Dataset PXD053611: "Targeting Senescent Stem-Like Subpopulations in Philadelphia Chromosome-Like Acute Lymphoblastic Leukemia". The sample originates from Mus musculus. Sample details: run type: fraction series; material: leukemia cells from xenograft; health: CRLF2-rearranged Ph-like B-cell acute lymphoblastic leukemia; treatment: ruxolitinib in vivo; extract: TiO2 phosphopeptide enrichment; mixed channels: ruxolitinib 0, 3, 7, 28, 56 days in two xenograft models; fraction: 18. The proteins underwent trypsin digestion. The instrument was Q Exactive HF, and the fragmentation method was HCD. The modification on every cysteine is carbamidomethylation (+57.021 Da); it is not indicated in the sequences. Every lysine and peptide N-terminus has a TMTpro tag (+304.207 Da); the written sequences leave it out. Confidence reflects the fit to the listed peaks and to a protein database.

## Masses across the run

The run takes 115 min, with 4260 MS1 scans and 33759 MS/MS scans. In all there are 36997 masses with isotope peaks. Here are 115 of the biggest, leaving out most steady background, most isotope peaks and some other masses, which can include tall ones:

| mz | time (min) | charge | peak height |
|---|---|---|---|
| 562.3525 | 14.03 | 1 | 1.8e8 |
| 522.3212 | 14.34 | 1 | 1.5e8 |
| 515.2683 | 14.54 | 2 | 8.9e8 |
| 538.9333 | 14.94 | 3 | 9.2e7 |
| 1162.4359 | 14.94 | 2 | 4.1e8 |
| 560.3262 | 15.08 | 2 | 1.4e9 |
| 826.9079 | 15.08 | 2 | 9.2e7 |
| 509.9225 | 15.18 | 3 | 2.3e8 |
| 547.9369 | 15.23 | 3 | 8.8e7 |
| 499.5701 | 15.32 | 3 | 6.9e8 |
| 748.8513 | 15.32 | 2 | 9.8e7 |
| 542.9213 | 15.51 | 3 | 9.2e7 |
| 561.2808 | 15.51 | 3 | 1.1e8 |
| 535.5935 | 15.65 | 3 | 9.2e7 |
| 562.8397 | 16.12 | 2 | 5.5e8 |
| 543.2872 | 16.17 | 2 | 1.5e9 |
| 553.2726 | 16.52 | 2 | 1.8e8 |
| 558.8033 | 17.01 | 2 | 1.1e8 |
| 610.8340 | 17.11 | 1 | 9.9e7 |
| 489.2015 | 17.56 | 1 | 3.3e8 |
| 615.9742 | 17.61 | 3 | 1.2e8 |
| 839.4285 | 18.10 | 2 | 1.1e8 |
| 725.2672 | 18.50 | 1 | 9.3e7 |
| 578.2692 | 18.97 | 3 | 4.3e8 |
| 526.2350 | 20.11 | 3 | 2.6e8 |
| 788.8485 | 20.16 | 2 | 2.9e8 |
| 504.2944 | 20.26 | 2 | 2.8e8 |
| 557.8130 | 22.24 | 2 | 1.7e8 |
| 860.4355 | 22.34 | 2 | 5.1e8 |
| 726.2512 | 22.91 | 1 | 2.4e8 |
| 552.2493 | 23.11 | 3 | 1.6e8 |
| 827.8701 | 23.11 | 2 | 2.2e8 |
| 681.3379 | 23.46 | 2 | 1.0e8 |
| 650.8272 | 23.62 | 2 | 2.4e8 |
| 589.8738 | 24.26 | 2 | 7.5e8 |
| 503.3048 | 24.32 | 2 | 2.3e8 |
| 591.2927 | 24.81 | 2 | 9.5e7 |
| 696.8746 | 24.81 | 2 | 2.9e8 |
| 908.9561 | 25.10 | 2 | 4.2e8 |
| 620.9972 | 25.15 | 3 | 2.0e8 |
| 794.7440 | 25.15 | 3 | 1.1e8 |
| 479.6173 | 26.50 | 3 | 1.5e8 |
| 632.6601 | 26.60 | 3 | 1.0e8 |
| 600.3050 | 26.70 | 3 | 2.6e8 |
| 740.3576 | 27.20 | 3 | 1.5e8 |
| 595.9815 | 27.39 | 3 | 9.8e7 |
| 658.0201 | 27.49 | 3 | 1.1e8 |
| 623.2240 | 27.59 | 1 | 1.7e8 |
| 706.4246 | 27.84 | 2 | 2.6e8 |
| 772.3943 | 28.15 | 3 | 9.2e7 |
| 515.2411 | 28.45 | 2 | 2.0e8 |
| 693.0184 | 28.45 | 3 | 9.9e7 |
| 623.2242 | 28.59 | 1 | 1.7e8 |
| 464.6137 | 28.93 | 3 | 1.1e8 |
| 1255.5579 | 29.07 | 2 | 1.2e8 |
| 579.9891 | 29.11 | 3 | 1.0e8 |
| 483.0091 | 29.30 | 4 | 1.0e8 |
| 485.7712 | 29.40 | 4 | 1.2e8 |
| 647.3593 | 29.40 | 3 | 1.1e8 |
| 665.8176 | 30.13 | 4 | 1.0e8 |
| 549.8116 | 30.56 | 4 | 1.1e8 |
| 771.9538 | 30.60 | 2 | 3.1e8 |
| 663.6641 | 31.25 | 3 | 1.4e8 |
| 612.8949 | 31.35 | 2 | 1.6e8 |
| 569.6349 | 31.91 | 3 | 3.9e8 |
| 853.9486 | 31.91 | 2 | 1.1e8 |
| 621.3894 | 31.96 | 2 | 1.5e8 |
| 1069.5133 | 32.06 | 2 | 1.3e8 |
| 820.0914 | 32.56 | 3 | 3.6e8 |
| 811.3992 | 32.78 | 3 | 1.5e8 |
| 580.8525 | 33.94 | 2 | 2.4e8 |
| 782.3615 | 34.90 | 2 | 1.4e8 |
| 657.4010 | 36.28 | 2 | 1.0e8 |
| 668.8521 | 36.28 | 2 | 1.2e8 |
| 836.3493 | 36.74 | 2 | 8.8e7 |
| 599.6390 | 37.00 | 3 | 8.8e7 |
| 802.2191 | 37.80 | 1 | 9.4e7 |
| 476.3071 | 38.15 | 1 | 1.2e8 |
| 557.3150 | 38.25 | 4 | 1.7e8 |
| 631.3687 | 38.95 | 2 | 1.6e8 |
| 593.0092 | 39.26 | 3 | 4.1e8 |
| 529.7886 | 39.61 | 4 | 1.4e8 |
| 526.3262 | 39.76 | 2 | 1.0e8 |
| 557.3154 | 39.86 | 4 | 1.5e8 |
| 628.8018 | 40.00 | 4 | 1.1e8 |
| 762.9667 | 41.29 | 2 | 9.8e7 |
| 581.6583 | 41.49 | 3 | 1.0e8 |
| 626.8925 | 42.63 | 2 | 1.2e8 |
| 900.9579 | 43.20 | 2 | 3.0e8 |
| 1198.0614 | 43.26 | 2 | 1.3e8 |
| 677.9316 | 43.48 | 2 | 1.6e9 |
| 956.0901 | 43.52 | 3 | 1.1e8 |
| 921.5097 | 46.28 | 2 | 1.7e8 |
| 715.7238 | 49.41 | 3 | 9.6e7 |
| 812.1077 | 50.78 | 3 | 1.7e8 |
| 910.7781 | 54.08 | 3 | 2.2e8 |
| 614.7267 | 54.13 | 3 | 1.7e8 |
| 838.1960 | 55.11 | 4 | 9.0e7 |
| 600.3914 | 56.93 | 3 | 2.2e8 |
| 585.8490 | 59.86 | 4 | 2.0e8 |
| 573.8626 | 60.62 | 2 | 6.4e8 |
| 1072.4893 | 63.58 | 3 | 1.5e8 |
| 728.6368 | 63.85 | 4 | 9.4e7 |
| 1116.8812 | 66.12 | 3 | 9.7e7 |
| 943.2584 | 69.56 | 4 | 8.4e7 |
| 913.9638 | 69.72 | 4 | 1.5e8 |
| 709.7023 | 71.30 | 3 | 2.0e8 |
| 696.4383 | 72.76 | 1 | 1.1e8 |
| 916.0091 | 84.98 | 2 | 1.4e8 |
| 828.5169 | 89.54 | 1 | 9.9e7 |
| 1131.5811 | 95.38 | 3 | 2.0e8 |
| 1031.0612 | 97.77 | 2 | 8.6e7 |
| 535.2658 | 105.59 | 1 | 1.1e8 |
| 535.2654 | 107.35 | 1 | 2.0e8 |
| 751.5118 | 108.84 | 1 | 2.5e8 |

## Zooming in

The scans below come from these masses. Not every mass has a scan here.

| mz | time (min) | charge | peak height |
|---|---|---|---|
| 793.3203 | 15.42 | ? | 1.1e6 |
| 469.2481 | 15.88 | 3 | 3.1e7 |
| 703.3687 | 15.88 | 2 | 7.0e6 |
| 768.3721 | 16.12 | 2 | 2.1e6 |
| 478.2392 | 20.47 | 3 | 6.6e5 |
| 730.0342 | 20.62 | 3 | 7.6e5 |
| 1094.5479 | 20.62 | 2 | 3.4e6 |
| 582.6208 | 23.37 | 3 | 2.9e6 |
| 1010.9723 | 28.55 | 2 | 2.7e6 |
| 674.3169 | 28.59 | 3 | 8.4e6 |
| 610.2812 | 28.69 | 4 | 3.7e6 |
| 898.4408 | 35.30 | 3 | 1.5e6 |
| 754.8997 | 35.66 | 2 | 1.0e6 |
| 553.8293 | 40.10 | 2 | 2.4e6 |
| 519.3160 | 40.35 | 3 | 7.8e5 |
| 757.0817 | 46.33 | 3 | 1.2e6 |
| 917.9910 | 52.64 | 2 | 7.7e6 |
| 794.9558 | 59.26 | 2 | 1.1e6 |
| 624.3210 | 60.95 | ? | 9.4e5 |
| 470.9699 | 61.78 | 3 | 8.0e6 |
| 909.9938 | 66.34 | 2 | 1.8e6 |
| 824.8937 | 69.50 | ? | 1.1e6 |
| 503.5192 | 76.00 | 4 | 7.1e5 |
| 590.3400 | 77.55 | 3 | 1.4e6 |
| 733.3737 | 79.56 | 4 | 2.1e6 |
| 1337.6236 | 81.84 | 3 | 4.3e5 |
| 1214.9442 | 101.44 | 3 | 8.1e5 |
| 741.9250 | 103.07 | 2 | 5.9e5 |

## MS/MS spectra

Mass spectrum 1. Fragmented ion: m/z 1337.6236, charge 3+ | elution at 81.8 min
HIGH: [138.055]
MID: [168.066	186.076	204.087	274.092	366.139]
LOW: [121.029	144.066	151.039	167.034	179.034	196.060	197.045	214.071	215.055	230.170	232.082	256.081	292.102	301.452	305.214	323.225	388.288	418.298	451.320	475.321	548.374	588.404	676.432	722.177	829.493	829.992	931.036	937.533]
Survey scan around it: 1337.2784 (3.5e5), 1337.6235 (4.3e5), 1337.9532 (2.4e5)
Proposed sequence: LGIYADVGNK, glycosylated (about 2353 Da of glycan, composition uncertain) (good, 90%)
Ion assignments: 138.055 = oxonium HexNAc fragment, 144.066 = oxonium HexNAc fragment, 168.066 = oxonium HexNAc-2H2O, 186.076 = oxonium HexNAc-H2O, 204.087 = oxonium HexNAc, 305.214 = intact tag, 366.139 = oxonium HexHexNAc, 418.298 = b1, 451.320 = y1, 475.321 = b2, 588.404 = b3, 829.493 = Y0^2, 829.992 = Y0^2 13C, 931.036 = Y1^2, 937.533 = b6

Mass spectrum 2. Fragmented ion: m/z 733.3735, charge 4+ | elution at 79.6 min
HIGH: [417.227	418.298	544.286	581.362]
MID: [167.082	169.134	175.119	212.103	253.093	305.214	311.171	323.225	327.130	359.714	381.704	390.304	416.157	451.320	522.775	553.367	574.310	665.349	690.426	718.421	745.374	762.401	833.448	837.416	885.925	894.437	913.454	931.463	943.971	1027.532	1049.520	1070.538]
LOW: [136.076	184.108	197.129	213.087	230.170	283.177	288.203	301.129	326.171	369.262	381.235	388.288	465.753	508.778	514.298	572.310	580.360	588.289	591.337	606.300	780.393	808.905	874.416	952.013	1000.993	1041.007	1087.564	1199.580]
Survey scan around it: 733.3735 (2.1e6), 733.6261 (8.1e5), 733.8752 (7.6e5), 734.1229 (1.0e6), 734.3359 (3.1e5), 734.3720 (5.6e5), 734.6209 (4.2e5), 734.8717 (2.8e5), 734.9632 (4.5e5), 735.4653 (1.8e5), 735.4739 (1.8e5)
Proposed sequence: LYHDPNVNGGTELEPVEGNPYRR (firm, 99%)
Ion assignments: 136.076 = Imm-Y, 169.134 = int PV-28, 175.119 = y1, 184.108 = int PN-28, 197.129 = int PV, 212.103 = int PN, 213.087 = int DP, 253.093 = int HD, 301.129 = int YH, 305.214 = intact tag, 311.171 = int PNV, 326.171 = int EPV, 327.130 = int DPN, 359.714 = b3^2, 381.704 = y6^2, 390.304 = a1, 416.157 = int YHD, 417.227 = b4^2, 418.298 = b1, 465.753 = b5^2, 522.775 = b6^2, 544.286 = y9^2, 553.367 = a2, 572.310 = b7^2, 574.310 = y4-17, 581.362 = b2, 588.289 = y21^4, 591.337 = y4, 665.349 = y11^2, 690.426 = a3, 718.421 = b3, 745.374 = y6-17, 762.401 = y6, 780.393 = y13^2, 808.905 = y14^2, 833.448 = b4, 837.416 = y15^2, 874.416 = y7-17, 885.925 = y16-17^2, 894.437 = y16^2, 913.454 = b14-18^2, 943.971 = y17^2, 1000.993 = y18^2, 1041.007 = y19-17^2, 1049.520 = y19^2, 1070.538 = y9-17, 1087.564 = y9, 1199.580 = y10-17

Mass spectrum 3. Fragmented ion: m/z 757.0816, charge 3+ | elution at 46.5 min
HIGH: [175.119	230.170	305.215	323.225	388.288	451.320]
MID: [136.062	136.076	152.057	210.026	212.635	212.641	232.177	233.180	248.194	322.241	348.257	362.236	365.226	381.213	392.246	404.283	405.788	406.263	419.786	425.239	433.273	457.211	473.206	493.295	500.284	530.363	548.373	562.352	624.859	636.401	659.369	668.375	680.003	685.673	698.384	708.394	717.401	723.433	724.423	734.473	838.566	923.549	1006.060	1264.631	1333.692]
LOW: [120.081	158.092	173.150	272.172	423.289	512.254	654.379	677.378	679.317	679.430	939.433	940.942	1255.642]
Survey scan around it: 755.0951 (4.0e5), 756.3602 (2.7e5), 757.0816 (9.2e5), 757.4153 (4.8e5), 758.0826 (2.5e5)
Proposed sequence: TKPS[Phospho]EDSLSGQK (firm, 98%)
Ion assignments: 305.215 = intact tag, 406.263 = b1, 419.786 = b2^2, 451.320 = y1, 562.352 = y2-17, 624.859 = b6-98^2, 636.401 = y3, 668.375 = b7-98^2, 723.433 = y4, 724.423 = precursor-98^3, 838.566 = b2, 923.549 = y6, 1333.692 = y10-98

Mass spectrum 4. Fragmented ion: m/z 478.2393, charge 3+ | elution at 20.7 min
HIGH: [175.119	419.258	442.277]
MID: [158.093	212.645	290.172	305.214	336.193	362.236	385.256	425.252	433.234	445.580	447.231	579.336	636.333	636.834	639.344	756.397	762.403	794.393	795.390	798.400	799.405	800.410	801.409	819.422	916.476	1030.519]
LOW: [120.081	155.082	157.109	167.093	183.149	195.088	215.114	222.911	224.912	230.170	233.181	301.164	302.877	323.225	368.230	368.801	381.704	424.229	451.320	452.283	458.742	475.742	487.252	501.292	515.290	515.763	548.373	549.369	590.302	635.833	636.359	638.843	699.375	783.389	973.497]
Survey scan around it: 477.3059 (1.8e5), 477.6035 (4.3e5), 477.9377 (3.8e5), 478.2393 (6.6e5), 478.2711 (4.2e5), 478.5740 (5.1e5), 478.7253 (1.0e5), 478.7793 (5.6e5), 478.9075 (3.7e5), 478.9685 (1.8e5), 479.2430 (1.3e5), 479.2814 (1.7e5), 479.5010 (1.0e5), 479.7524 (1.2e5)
Proposed sequence: GGPGS[Phospho]GGHGPLR (firm, 99%)
Ion assignments: 155.082 = int GP, 157.109 = y1-18, 158.093 = y1-17, 167.093 = int GH-28, 175.119 = y1, 195.088 = int GH, 290.172 = y5^2, 305.214 = intact tag, 362.236 = b1, 368.230 = y3-17, 381.704 = y8-98^2, 385.256 = y3, 419.258 = b2, 425.252 = y4-17, 442.277 = y4, 445.580 = precursor-98^3, 447.231 = b8-98^2, 458.742 = y10-98^2, 475.742 = b9-98^2, 487.252 = y11-98^2, 579.336 = y5, 636.359 = y6, 699.375 = b6-98, 756.397 = b7-98, 762.403 = y8-98, 819.422 = y9-98, 916.476 = y10-98, 973.497 = y11-98

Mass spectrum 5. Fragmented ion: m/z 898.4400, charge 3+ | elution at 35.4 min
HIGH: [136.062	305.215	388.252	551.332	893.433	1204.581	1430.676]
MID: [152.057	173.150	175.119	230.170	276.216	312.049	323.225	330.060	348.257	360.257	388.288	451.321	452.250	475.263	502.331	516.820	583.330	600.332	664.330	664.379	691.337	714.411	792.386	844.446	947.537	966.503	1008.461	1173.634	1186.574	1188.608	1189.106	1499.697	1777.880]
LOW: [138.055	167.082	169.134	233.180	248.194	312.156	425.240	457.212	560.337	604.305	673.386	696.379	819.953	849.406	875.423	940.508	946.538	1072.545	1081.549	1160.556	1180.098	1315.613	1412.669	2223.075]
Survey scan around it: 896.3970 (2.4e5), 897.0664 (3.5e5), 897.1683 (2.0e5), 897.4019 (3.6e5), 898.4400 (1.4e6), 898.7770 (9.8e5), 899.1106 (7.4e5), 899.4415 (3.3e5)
Proposed sequence: M[Oxidation]PDKS[Phospho]PEPVDTTSETQAR (firm, 99%)
Ion assignments: 175.119 = y1, 305.215 = intact tag, 312.156 = int PVD, 452.250 = b1, 475.263 = y4, 583.330 = b5-98^2, 600.332 = b3-64, 604.305 = y5, 664.330 = b3, 691.337 = y6, 696.379 = b7-98^2, 792.386 = y7, 875.423 = y8-18, 893.433 = y8, 966.503 = y15-98^2, 1008.461 = y9, 1072.545 = y17-98^2, 1160.556 = b15^2, 1186.574 = y11-18, 1204.581 = y11, 1315.613 = y12-18, 1412.669 = y13-18, 1430.676 = y13, 1499.697 = y14-98

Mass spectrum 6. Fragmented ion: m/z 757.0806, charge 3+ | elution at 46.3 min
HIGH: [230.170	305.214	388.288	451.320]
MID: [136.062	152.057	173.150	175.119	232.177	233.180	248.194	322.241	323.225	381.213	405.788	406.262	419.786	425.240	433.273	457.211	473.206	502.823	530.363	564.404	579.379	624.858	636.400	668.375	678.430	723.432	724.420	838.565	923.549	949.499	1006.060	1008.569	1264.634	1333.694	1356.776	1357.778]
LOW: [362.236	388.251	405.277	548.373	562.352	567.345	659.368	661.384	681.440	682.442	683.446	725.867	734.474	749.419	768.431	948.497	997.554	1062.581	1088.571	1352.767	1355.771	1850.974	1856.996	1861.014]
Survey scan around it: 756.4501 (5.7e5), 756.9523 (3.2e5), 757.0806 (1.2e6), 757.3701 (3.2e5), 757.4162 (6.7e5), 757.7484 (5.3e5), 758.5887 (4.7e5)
The same precursor as scan 3 and at about the same time. The peaks in common include that scan's b1, b2, b2^2, y1, y3, y4 and y6.
Proposed sequence: TKPS[Phospho]EDSLSGQK (firm, 99%)
Ion assignments: 305.214 = intact tag, 406.262 = b1, 419.786 = b2^2, 451.320 = y1, 502.823 = b4-98^2, 562.352 = y2-17, 567.345 = b5-98^2, 579.379 = y2, 624.858 = b6-98^2, 636.400 = y3, 668.375 = b7-98^2, 723.432 = y4, 724.420 = precursor-98^3, 768.431 = b9-98^2, 838.565 = b2, 923.549 = y6, 1333.694 = y10-98

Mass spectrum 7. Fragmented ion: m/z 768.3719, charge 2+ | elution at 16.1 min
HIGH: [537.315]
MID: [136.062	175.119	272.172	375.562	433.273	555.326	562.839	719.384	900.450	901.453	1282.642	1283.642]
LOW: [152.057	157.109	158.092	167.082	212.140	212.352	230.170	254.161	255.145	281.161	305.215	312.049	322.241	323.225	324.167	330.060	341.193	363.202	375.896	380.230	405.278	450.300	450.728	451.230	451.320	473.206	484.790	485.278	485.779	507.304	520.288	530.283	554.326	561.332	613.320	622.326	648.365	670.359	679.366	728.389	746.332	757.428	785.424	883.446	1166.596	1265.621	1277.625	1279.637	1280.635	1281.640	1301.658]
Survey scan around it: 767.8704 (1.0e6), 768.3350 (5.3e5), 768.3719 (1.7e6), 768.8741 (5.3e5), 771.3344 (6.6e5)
Proposed sequence: QQSHDPVS[Phospho]PR at M+1 (firm, 99%)
Ion assignments: 157.109 = y1-18, 158.092 = y1-17, 175.119 = y1, 254.161 = y2-18, 255.145 = y2-17, 272.172 = y2, 305.215 = intact tag, 341.193 = y3-98, 405.278 = a1, 433.273 = b1, 450.728 = b5^2, 451.230 = b5^2 13C, 537.315 = y5-98, 561.332 = b2, 648.365 = b3, 757.428 = a4, 785.424 = b4, 900.450 = b5, 901.453 = b5 13C

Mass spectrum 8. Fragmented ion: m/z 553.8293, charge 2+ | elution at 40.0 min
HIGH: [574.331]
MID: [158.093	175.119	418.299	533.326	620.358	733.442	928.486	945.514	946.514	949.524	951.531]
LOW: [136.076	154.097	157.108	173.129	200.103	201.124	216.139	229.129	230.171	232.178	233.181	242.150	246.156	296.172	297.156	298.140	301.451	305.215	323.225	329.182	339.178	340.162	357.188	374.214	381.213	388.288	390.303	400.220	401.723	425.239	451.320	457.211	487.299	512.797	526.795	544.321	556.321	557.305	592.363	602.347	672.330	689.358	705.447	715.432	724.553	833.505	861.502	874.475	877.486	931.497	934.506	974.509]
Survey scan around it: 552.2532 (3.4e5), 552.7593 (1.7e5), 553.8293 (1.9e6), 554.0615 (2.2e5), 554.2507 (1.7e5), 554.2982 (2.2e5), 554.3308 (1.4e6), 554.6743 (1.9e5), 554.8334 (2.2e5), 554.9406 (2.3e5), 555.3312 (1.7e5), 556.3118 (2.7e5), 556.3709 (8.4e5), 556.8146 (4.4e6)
Proposed sequence: LDSLQAR (firm, 99%)
Ion assignments: 157.108 = y1-18, 158.093 = y1-17, 173.129 = int SL-28, 175.119 = y1, 200.103 = int QA, 201.124 = int SL, 229.129 = y2-17, 242.150 = int LQ, 246.156 = y2, 305.215 = intact tag, 329.182 = int SLQ, 357.188 = y3-17, 374.214 = y3, 390.303 = a1, 400.220 = int SLQA, 418.299 = b1, 487.299 = y4, 533.326 = b2, 556.321 = y5-18, 557.305 = y5-17, 574.331 = y5, 592.363 = a3, 602.347 = b3-18, 620.358 = b3, 672.330 = y6-17, 689.358 = y6, 705.447 = a4, 715.432 = b4-18, 733.442 = b4, 833.505 = a5, 861.502 = b5

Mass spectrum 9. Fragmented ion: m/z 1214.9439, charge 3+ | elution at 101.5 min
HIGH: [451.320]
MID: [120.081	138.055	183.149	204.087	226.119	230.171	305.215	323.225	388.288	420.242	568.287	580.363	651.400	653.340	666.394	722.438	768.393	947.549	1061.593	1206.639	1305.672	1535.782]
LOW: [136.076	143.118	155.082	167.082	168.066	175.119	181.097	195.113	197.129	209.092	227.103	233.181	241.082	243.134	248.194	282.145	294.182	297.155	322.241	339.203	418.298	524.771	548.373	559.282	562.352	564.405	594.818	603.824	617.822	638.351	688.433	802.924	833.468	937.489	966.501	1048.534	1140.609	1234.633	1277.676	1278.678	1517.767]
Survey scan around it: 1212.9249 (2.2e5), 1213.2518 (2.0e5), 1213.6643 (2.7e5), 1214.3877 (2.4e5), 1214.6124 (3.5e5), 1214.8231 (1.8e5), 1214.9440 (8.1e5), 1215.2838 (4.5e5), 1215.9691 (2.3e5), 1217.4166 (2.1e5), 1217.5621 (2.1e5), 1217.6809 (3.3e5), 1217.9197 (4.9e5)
Proposed sequence: DRSSGTAS[Phospho]SVAFT[Phospho]PLQGLEIVNPQAAEK at M+1 (speculative, 35%); or DRS[Phospho]SGTASSVAFT[Phospho]PLQGLEIVNPQAAEK at M+1 (speculative, 20%); or DRSS[Phospho]GTASSVAFT[Phospho]PLQGLEIVNPQAAEK at M+1 (speculative, 20%); or DRSSGT[Phospho]ASSVAFT[Phospho]PLQGLEIVNPQAAEK at M+1 (speculative, 15%)
Ion assignments (top candidate): 120.081 = Imm-F, 226.119 = int PQ, 243.134 = int LE, 297.155 = int PQA, 305.215 = intact tag, 339.203 = int PLQ, 420.242 = b1, 451.320 = y1, 524.771 = b8-98^2, 562.352 = y2-18, 568.287 = b9-98^2, 580.363 = y2, 617.822 = b10-98^2, 638.351 = int PLQGLE, 651.400 = y3, 653.340 = b11-98^2, 722.438 = y4, 833.468 = y5-17, 947.549 = y6, 1048.534 = b8-98, 1061.593 = y7, 1234.633 = b10-98, 1305.672 = b11-98

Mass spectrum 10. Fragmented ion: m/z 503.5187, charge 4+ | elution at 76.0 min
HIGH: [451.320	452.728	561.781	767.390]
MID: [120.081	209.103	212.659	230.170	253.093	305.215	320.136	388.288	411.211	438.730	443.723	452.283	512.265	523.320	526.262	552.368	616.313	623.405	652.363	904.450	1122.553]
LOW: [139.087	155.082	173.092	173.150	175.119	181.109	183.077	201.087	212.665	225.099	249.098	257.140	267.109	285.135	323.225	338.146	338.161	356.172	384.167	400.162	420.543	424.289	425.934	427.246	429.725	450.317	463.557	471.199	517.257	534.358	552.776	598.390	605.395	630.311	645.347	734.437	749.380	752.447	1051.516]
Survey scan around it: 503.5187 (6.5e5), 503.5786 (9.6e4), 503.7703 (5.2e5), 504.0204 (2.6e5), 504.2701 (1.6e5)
Proposed sequence: FAEDHFAHEATK (firm, 99%)
Ion assignments: 120.081 = Imm-F, 155.082 = int AT-18, 173.092 = int AT, 181.109 = int AH-28, 183.077 = int AE-18, 201.087 = int AE, 209.103 = int AH, 225.099 = int DH-28, 249.098 = int HE-18, 253.093 = int DH, 257.140 = int HF-28, 267.109 = int HE, 285.135 = int HF, 305.215 = intact tag, 320.136 = int AHE-18, 338.146 = int AHE, 356.172 = int HFA, 400.162 = int DHF, 420.543 = b8^3, 424.289 = a1, 443.723 = b5-18^2, 451.320 = y1, 452.283 = b1, 452.728 = b5^2, 463.557 = b9^3, 471.199 = int DHFA, 517.257 = b6-18^2, 523.320 = b2, 526.262 = b6^2, 534.358 = y2-18, 552.368 = y2, 552.776 = b7-18^2, 561.781 = b7^2, 605.395 = y3-18, 623.405 = y3, 630.311 = b8^2, 652.363 = b3, 734.437 = y4-18, 749.380 = b4-18, 752.447 = y4, 767.390 = b4, 904.450 = b5, 1051.516 = b6, 1122.553 = b7

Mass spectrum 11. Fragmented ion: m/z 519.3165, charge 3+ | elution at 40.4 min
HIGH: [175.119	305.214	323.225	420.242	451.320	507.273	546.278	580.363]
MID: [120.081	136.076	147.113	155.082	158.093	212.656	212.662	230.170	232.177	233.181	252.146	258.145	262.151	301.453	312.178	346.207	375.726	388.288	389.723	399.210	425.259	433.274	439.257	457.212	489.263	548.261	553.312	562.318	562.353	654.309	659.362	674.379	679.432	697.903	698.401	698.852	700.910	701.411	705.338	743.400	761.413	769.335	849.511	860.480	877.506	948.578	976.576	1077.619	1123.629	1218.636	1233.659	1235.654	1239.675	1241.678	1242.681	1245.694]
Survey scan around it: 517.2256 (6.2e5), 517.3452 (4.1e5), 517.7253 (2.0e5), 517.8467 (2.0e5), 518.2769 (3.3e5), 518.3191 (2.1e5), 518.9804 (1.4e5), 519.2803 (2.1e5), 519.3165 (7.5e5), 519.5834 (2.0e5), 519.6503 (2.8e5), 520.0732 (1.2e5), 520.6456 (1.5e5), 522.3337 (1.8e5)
Proposed sequence: RTESVVEK (firm, 99%)
Ion assignments: 305.214 = intact tag, 346.207 = b3^2, 389.723 = b4^2, 433.274 = y5^2, 439.257 = b5^2, 451.320 = y1, 553.312 = b7^2, 562.353 = y2-18, 580.363 = y2, 674.379 = b3-17, 679.432 = y3, 761.413 = b4-17, 849.511 = a5, 860.480 = b5-17, 877.506 = b5, 948.578 = a6, 976.576 = b6, 1077.619 = y7-18

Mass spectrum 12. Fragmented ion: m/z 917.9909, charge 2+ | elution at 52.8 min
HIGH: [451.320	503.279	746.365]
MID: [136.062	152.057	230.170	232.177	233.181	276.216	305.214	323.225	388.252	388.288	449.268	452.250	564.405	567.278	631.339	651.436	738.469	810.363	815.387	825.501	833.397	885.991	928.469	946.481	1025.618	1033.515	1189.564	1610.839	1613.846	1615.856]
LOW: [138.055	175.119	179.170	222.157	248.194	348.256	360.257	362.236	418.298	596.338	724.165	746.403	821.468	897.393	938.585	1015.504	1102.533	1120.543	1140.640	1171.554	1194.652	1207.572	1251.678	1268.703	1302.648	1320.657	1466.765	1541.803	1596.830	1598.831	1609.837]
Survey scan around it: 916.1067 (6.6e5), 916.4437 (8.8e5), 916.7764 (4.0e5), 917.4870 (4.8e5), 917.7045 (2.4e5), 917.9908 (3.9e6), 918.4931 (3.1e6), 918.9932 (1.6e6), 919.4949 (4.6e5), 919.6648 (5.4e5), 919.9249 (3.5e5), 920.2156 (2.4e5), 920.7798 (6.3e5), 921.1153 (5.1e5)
Proposed sequence: M[Oxidation]DQDSLSSSLK (firm, 99%)
Ion assignments: 305.214 = intact tag, 451.320 = y1, 452.250 = b1, 503.279 = b2-64, 564.405 = y2, 567.278 = b2, 631.339 = b3-64, 651.436 = y3, 738.469 = y4, 746.365 = b4-64, 810.363 = b4, 825.501 = y5, 833.397 = b5-64, 885.991 = precursor-64^2, 897.393 = b5, 938.585 = y6, 946.481 = b6-64, 1025.618 = y7, 1033.515 = b7-64, 1120.543 = b8-64, 1140.640 = y8, 1207.572 = b9-64, 1251.678 = y9-17, 1268.703 = y9, 1320.657 = b10-64

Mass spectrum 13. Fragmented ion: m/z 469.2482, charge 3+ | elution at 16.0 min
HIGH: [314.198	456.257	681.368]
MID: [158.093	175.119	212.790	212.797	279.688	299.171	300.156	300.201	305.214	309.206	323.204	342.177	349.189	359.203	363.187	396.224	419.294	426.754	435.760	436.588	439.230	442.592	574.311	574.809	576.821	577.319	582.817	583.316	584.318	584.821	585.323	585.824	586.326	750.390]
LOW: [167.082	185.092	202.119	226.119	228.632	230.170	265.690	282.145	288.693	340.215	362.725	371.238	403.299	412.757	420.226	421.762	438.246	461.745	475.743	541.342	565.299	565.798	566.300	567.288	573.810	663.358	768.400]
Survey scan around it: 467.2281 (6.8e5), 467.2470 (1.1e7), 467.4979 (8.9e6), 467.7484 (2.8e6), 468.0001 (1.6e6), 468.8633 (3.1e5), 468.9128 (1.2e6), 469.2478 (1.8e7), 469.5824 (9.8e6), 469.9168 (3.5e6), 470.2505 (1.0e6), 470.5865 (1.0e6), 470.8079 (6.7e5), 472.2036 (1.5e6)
Proposed sequence: PRS[Phospho]PQPPSR (firm, 99%)
Ion assignments: 158.093 = y1-17, 167.082 = int PS-18, 175.119 = y1, 185.092 = int PS, 226.119 = int PQ, 228.632 = y4^2, 279.688 = b2^2, 282.145 = int PPS, 305.214 = intact tag, 314.198 = b3-98^2, 342.177 = y3-17, 359.203 = y3, 362.725 = b4-98^2, 363.187 = b3^2, 420.226 = int PQPP, 426.754 = b5-98^2, 436.588 = precursor-98^3, 438.246 = y4-18, 439.230 = y4-17, 456.257 = y4, 475.743 = b5^2, 541.342 = b2-17, 566.300 = y5-18, 567.288 = y5-17, 584.318 = y5, 663.358 = y6-18, 681.368 = y6, 750.390 = y7-98

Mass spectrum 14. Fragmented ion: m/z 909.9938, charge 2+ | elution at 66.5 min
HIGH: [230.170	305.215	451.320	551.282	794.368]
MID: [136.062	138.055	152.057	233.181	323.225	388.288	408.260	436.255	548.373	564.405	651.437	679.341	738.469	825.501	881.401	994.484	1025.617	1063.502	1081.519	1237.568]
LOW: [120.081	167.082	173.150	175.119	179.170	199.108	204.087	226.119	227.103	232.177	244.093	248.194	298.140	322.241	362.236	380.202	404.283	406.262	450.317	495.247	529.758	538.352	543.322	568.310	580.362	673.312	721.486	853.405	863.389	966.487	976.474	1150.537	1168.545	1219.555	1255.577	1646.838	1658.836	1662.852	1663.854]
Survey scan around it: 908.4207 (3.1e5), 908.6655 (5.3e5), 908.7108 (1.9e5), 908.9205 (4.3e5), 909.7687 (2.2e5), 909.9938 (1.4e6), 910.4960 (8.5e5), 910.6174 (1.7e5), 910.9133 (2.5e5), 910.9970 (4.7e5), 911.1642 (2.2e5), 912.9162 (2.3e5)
Compared with scan 12, the neutral mass is about 15.99 Da lighter. Shared peaks include that scan's y1, y2, y3, y4, y5 and y7. Shifted by that mass: scan 12's b1 to 436.255, b2 to 551.282, b4 to 794.368, b5 to 881.401.
Proposed sequence: MDQDSLSSSLK (firm, 99%)
Ion assignments: 244.093 = int DQ, 305.215 = intact tag, 408.260 = a1, 436.255 = b1, 451.320 = y1, 551.282 = b2, 564.405 = y2, 651.437 = y3, 679.341 = b3, 738.469 = y4, 794.368 = b4, 825.501 = y5, 853.405 = a5, 863.389 = b5-18, 881.401 = b5, 966.487 = a6, 976.474 = b6-18, 994.484 = b6, 1025.617 = y7, 1063.502 = b7-18, 1081.519 = b7, 1150.537 = b8-18, 1168.545 = b8, 1237.568 = b9-18, 1255.577 = b9

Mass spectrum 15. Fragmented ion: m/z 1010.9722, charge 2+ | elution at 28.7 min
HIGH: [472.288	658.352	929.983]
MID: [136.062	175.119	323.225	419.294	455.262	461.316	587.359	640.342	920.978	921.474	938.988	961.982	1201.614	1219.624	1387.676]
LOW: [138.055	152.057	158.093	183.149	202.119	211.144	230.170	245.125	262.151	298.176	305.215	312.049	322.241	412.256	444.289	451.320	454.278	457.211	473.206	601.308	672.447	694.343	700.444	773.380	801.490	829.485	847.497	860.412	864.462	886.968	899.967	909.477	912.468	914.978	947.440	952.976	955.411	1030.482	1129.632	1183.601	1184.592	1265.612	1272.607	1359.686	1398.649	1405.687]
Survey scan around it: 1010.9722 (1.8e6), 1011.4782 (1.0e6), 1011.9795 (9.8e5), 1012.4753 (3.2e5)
Proposed sequence: RGS[Phospho]LEM[Oxidation]SSDGEPLSR (good, 90%); or RGSLEM[Oxidation]S[Phospho]SDGEPLSR (speculative, 5%)
Ion assignments (top candidate): 158.093 = y1-17, 175.119 = y1, 183.149 = int PL-28, 211.144 = int PL, 245.125 = y2-17, 262.151 = y2, 298.176 = int PLS, 305.215 = intact tag, 454.278 = y4-18, 455.262 = y4-17, 461.316 = b1, 472.288 = y4, 587.359 = b3-98, 640.342 = y6-18, 658.352 = y6, 700.444 = b4-98, 773.380 = y7, 829.485 = b5-98, 860.412 = y8, 947.440 = y9, 961.982 = precursor-98^2, 1030.482 = y10-64, 1265.612 = b9-98, 1272.607 = y12-64

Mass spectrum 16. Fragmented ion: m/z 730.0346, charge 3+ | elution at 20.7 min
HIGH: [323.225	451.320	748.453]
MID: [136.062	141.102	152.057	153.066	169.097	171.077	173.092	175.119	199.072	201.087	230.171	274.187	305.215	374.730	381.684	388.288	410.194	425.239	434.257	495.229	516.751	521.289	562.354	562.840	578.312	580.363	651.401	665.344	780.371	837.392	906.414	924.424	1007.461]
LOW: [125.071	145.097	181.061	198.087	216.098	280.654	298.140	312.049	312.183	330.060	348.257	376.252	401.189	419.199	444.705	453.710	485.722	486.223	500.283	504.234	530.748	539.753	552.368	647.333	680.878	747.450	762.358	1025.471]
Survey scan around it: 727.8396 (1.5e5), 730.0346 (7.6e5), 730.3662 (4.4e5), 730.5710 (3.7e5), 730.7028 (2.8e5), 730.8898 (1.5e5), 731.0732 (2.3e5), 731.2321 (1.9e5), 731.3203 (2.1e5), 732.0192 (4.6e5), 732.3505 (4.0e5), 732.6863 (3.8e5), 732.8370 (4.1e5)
Proposed sequence: ESGSDGSTAESQPAEK (firm, 99%)
Ion assignments: 141.102 = int PA-28, 145.097 = int TA-28, 169.097 = int PA, 173.092 = int TA, 198.087 = int SQ-18, 201.087 = int AE, 216.098 = int SQ, 298.140 = int PAE, 305.215 = intact tag, 374.730 = y4^2, 434.257 = b1, 451.320 = y1, 521.289 = b2, 562.354 = y2-18, 578.312 = b3, 580.363 = y2, 647.333 = b4-18, 651.401 = y3, 665.344 = b4, 748.453 = y4, 762.358 = b5-18, 780.371 = b5, 837.392 = b6, 906.414 = b7-18, 924.424 = b7, 1007.461 = b8-18, 1025.471 = b8

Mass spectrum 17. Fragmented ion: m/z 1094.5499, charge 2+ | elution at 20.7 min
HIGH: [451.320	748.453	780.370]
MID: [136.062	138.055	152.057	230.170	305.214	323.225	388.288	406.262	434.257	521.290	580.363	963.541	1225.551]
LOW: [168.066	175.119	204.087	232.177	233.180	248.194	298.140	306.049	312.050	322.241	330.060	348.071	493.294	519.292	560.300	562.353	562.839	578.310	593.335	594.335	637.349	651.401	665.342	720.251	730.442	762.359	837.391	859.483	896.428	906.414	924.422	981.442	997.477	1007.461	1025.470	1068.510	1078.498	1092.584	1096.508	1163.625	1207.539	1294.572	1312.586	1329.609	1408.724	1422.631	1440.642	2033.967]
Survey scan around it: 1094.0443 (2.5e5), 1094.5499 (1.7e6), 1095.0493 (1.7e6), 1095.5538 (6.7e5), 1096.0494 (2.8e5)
The same neutral mass as scan 16, at another charge and at about the same time. Recurring here: scan 16's b5, b6, b7, b8, y1, y2, y3 and y4.
Proposed sequence: ESGSDGSTAESQPAEK (firm, 99%)
Ion assignments: 298.140 = int PAE, 305.214 = intact tag, 406.262 = a1, 434.257 = b1, 451.320 = y1, 493.294 = a2, 521.290 = b2, 560.300 = b3-18, 562.353 = y2-18, 578.310 = b3, 580.363 = y2, 637.349 = a4, 651.401 = y3, 665.342 = b4, 730.442 = y4-18, 748.453 = y4, 762.359 = b5-18, 780.370 = b5, 837.391 = b6, 859.483 = y5-17, 896.428 = a7, 906.414 = b7-18, 924.422 = b7, 963.541 = y6, 997.477 = a8, 1007.461 = b8-18, 1025.470 = b8, 1068.510 = a9, 1078.498 = b9-18, 1092.584 = y7, 1096.508 = b9, 1163.625 = y8, 1207.539 = b10-18, 1225.551 = b10, 1294.572 = b11-18, 1312.586 = b11, 1408.724 = y11, 1422.631 = b12-18, 1440.642 = b12

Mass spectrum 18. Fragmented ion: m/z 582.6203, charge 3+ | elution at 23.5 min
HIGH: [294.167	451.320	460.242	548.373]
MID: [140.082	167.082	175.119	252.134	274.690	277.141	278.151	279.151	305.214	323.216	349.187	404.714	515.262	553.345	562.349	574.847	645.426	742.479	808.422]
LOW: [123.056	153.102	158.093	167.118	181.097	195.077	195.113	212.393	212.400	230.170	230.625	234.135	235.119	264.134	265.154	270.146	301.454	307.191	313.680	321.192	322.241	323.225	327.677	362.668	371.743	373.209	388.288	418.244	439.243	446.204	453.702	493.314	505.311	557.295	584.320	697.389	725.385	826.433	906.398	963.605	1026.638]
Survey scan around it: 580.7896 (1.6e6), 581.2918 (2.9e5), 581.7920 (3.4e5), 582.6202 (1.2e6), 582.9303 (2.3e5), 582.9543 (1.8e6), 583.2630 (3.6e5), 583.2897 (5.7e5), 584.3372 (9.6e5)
Proposed sequence: no peptide assigned

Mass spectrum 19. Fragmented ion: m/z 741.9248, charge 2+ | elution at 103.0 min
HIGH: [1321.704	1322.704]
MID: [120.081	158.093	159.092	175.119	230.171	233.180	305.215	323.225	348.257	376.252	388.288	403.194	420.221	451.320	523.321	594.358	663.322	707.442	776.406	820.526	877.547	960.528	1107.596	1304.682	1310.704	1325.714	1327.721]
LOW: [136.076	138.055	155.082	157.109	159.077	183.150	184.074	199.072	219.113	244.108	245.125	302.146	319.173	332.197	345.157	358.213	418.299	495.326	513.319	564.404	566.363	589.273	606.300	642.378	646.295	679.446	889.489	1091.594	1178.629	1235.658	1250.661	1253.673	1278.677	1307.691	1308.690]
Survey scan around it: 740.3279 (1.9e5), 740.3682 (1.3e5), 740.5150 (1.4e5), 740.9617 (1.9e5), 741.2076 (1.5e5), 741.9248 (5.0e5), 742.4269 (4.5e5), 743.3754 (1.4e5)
Proposed sequence: AFALLGWTGSR (firm, 99%)
Ion assignments: 120.081 = Imm-F, 157.109 = y1-18, 158.093 = y1-17, 159.077 = int TG, 159.092 = Imm-W, 175.119 = y1, 219.113 = int FA, 244.108 = int GW, 245.125 = y2-17, 302.146 = y3-17, 305.215 = intact tag, 319.173 = y3, 332.197 = int FAL, 345.157 = int GWT, 348.257 = a1, 376.252 = b1, 403.194 = y4-17, 420.221 = y4, 495.326 = a2, 523.321 = b2, 566.363 = a3, 589.273 = y5-17, 594.358 = b3, 606.300 = y5, 646.295 = y6-17, 663.322 = y6, 679.446 = a4, 707.442 = b4, 776.406 = y7, 820.526 = b5, 877.547 = b6, 889.489 = y8, 960.528 = y9, 1107.596 = y10

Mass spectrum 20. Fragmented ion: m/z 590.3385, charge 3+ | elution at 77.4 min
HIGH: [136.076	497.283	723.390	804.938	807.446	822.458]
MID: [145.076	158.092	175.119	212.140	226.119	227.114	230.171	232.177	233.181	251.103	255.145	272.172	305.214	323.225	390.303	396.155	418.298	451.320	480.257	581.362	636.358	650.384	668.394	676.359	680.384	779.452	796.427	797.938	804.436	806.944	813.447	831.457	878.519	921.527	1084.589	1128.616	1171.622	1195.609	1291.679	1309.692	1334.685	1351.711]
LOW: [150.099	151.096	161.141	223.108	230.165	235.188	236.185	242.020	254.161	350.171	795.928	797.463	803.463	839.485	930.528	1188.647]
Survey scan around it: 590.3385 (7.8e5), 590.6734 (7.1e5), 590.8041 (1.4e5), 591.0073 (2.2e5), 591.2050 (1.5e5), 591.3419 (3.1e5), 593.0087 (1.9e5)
Proposed sequence: IYSYVVSRPQPR (firm, 99%)
Ion assignments: 136.076 = Imm-Y, 158.092 = y1-17, 175.119 = y1, 223.108 = int YS-28, 226.119 = int PQ, 251.103 = int YS, 254.161 = y2-18, 255.145 = y2-17, 272.172 = y2, 305.214 = intact tag, 350.171 = int SYV, 390.303 = a1, 418.298 = b1, 480.257 = y4-17, 497.283 = y4, 581.362 = b2, 636.358 = y5-17, 650.384 = b3-18, 668.394 = b3, 676.359 = y11^2, 723.390 = y6-17, 803.463 = a4, 813.447 = b4-18, 822.458 = y7-17, 831.457 = b4, 839.485 = y7, 921.527 = y8-17, 930.528 = b5, 1084.589 = y9-17, 1171.622 = y10-17, 1188.647 = y10, 1334.685 = y11-17, 1351.711 = y11

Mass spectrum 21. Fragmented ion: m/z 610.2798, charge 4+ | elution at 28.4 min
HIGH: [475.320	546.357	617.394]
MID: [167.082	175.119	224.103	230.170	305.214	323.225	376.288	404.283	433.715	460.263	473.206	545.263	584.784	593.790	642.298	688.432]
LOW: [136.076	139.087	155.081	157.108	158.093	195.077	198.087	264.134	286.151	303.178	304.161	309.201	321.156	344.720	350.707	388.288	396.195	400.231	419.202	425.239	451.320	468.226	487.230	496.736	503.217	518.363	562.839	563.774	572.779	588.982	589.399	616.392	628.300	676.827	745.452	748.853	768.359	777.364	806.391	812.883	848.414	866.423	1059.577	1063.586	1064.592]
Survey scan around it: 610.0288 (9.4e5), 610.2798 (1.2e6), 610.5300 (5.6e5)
Proposed sequence: ATEMEAES[Phospho]RSLMEQ[Deamidated]RER (tentative, 45%); or ATEMEAESRS[Phospho]LMEQRER at M+1 (speculative, 5%); or ATEMEAES[Phospho]RSLMEQRER at M+1 (speculative, 5%)
Ion assignments (top candidate): 157.108 = y1-18, 158.093 = y1-17, 175.119 = y1, 286.151 = y2-18, 304.161 = y2, 305.214 = intact tag, 460.263 = y3, 848.414 = b5-18, 866.423 = b5

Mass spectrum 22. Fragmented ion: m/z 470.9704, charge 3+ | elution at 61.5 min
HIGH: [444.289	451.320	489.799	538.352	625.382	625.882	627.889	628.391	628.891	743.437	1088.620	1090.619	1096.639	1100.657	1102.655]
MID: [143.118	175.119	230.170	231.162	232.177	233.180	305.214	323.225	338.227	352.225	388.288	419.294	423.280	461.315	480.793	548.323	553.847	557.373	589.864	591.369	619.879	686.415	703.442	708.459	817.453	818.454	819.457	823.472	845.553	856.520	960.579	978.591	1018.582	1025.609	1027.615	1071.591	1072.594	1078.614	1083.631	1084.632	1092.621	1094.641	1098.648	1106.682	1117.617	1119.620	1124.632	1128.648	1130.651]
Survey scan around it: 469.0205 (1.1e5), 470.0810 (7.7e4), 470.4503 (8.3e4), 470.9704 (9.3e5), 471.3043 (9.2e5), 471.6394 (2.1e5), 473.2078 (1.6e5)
Proposed sequence: RLEGLSK (good, 90%)
Ion assignments: 231.162 = b1^2, 305.214 = intact tag, 352.225 = b3^2, 451.320 = y1, 461.315 = b1, 480.793 = b6^2, 538.352 = y2, 557.373 = b2-17, 686.415 = b3-17, 703.442 = b3, 708.459 = y4, 743.437 = b4-17, 856.520 = b5-17, 960.579 = b6

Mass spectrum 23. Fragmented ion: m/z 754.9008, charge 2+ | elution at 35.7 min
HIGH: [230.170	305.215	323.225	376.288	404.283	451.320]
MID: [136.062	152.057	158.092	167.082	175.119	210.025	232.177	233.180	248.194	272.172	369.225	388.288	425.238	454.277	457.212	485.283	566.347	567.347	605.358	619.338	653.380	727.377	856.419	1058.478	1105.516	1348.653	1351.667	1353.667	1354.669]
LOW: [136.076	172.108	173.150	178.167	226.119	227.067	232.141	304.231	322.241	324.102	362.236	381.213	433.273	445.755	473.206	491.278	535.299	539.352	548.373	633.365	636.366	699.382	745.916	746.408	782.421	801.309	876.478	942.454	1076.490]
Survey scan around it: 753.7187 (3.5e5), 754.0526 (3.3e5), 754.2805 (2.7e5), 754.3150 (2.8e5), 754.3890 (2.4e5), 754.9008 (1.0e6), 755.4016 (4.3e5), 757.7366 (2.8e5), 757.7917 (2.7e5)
Proposed sequence: VYCESDK (firm, 99%)
Ion assignments: 136.076 = Imm-Y, 305.215 = intact tag, 376.288 = a1, 404.283 = b1, 451.320 = y1, 539.352 = a2, 566.347 = y2, 567.347 = b2, 653.380 = y3, 699.382 = a3, 727.377 = b3, 782.421 = y4, 856.419 = b4, 942.454 = y5, 1058.478 = b6, 1105.516 = y6

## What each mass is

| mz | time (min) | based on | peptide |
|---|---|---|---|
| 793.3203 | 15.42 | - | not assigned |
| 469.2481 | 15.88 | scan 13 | PRS[Phospho]PQPPSR |
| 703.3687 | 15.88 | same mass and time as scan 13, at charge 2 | PRS[Phospho]PQPPSR |
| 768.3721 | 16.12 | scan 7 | QQSHDPVS[Phospho]PR at M+1 |
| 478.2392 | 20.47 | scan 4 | GGPGS[Phospho]GGHGPLR |
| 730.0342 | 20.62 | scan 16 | ESGSDGSTAESQPAEK |
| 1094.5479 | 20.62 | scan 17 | ESGSDGSTAESQPAEK |
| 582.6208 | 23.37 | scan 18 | not assigned |
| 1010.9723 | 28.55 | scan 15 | RGS[Phospho]LEM[Oxidation]SSDGEPLSR (site uncertain) |
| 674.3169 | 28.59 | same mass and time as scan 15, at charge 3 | RGS[Phospho]LEM[Oxidation]SSDGEPLSR (site uncertain) |
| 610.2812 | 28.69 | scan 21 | ATEMEAES[Phospho]RSLMEQ[Deamidated]RER (only a guess) |
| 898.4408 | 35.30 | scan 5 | M[Oxidation]PDKS[Phospho]PEPVDTTSETQAR |
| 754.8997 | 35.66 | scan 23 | VYCESDK |
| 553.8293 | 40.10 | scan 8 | LDSLQAR |
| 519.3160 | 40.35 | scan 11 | RTESVVEK |
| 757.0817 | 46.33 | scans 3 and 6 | TKPS[Phospho]EDSLSGQK |
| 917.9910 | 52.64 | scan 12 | M[Oxidation]DQDSLSSSLK |
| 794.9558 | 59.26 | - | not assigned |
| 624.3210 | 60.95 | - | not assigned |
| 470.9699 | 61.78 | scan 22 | RLEGLSK |
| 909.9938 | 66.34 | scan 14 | MDQDSLSSSLK |
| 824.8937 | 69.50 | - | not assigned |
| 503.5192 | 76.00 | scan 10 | FAEDHFAHEATK |
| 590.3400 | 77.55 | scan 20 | IYSYVVSRPQPR |
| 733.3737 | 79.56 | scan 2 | LYHDPNVNGGTELEPVEGNPYRR |
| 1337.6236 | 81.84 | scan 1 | LGIYADVGNK, glycosylated (about 2353 Da of glycan, composition uncertain) |
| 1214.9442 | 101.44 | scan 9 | DRSSGTAS[Phospho]SVAFT[Phospho]PLQGLEIVNPQAAEK at M+1 (site uncertain) |
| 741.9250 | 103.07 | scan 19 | AFALLGWTGSR |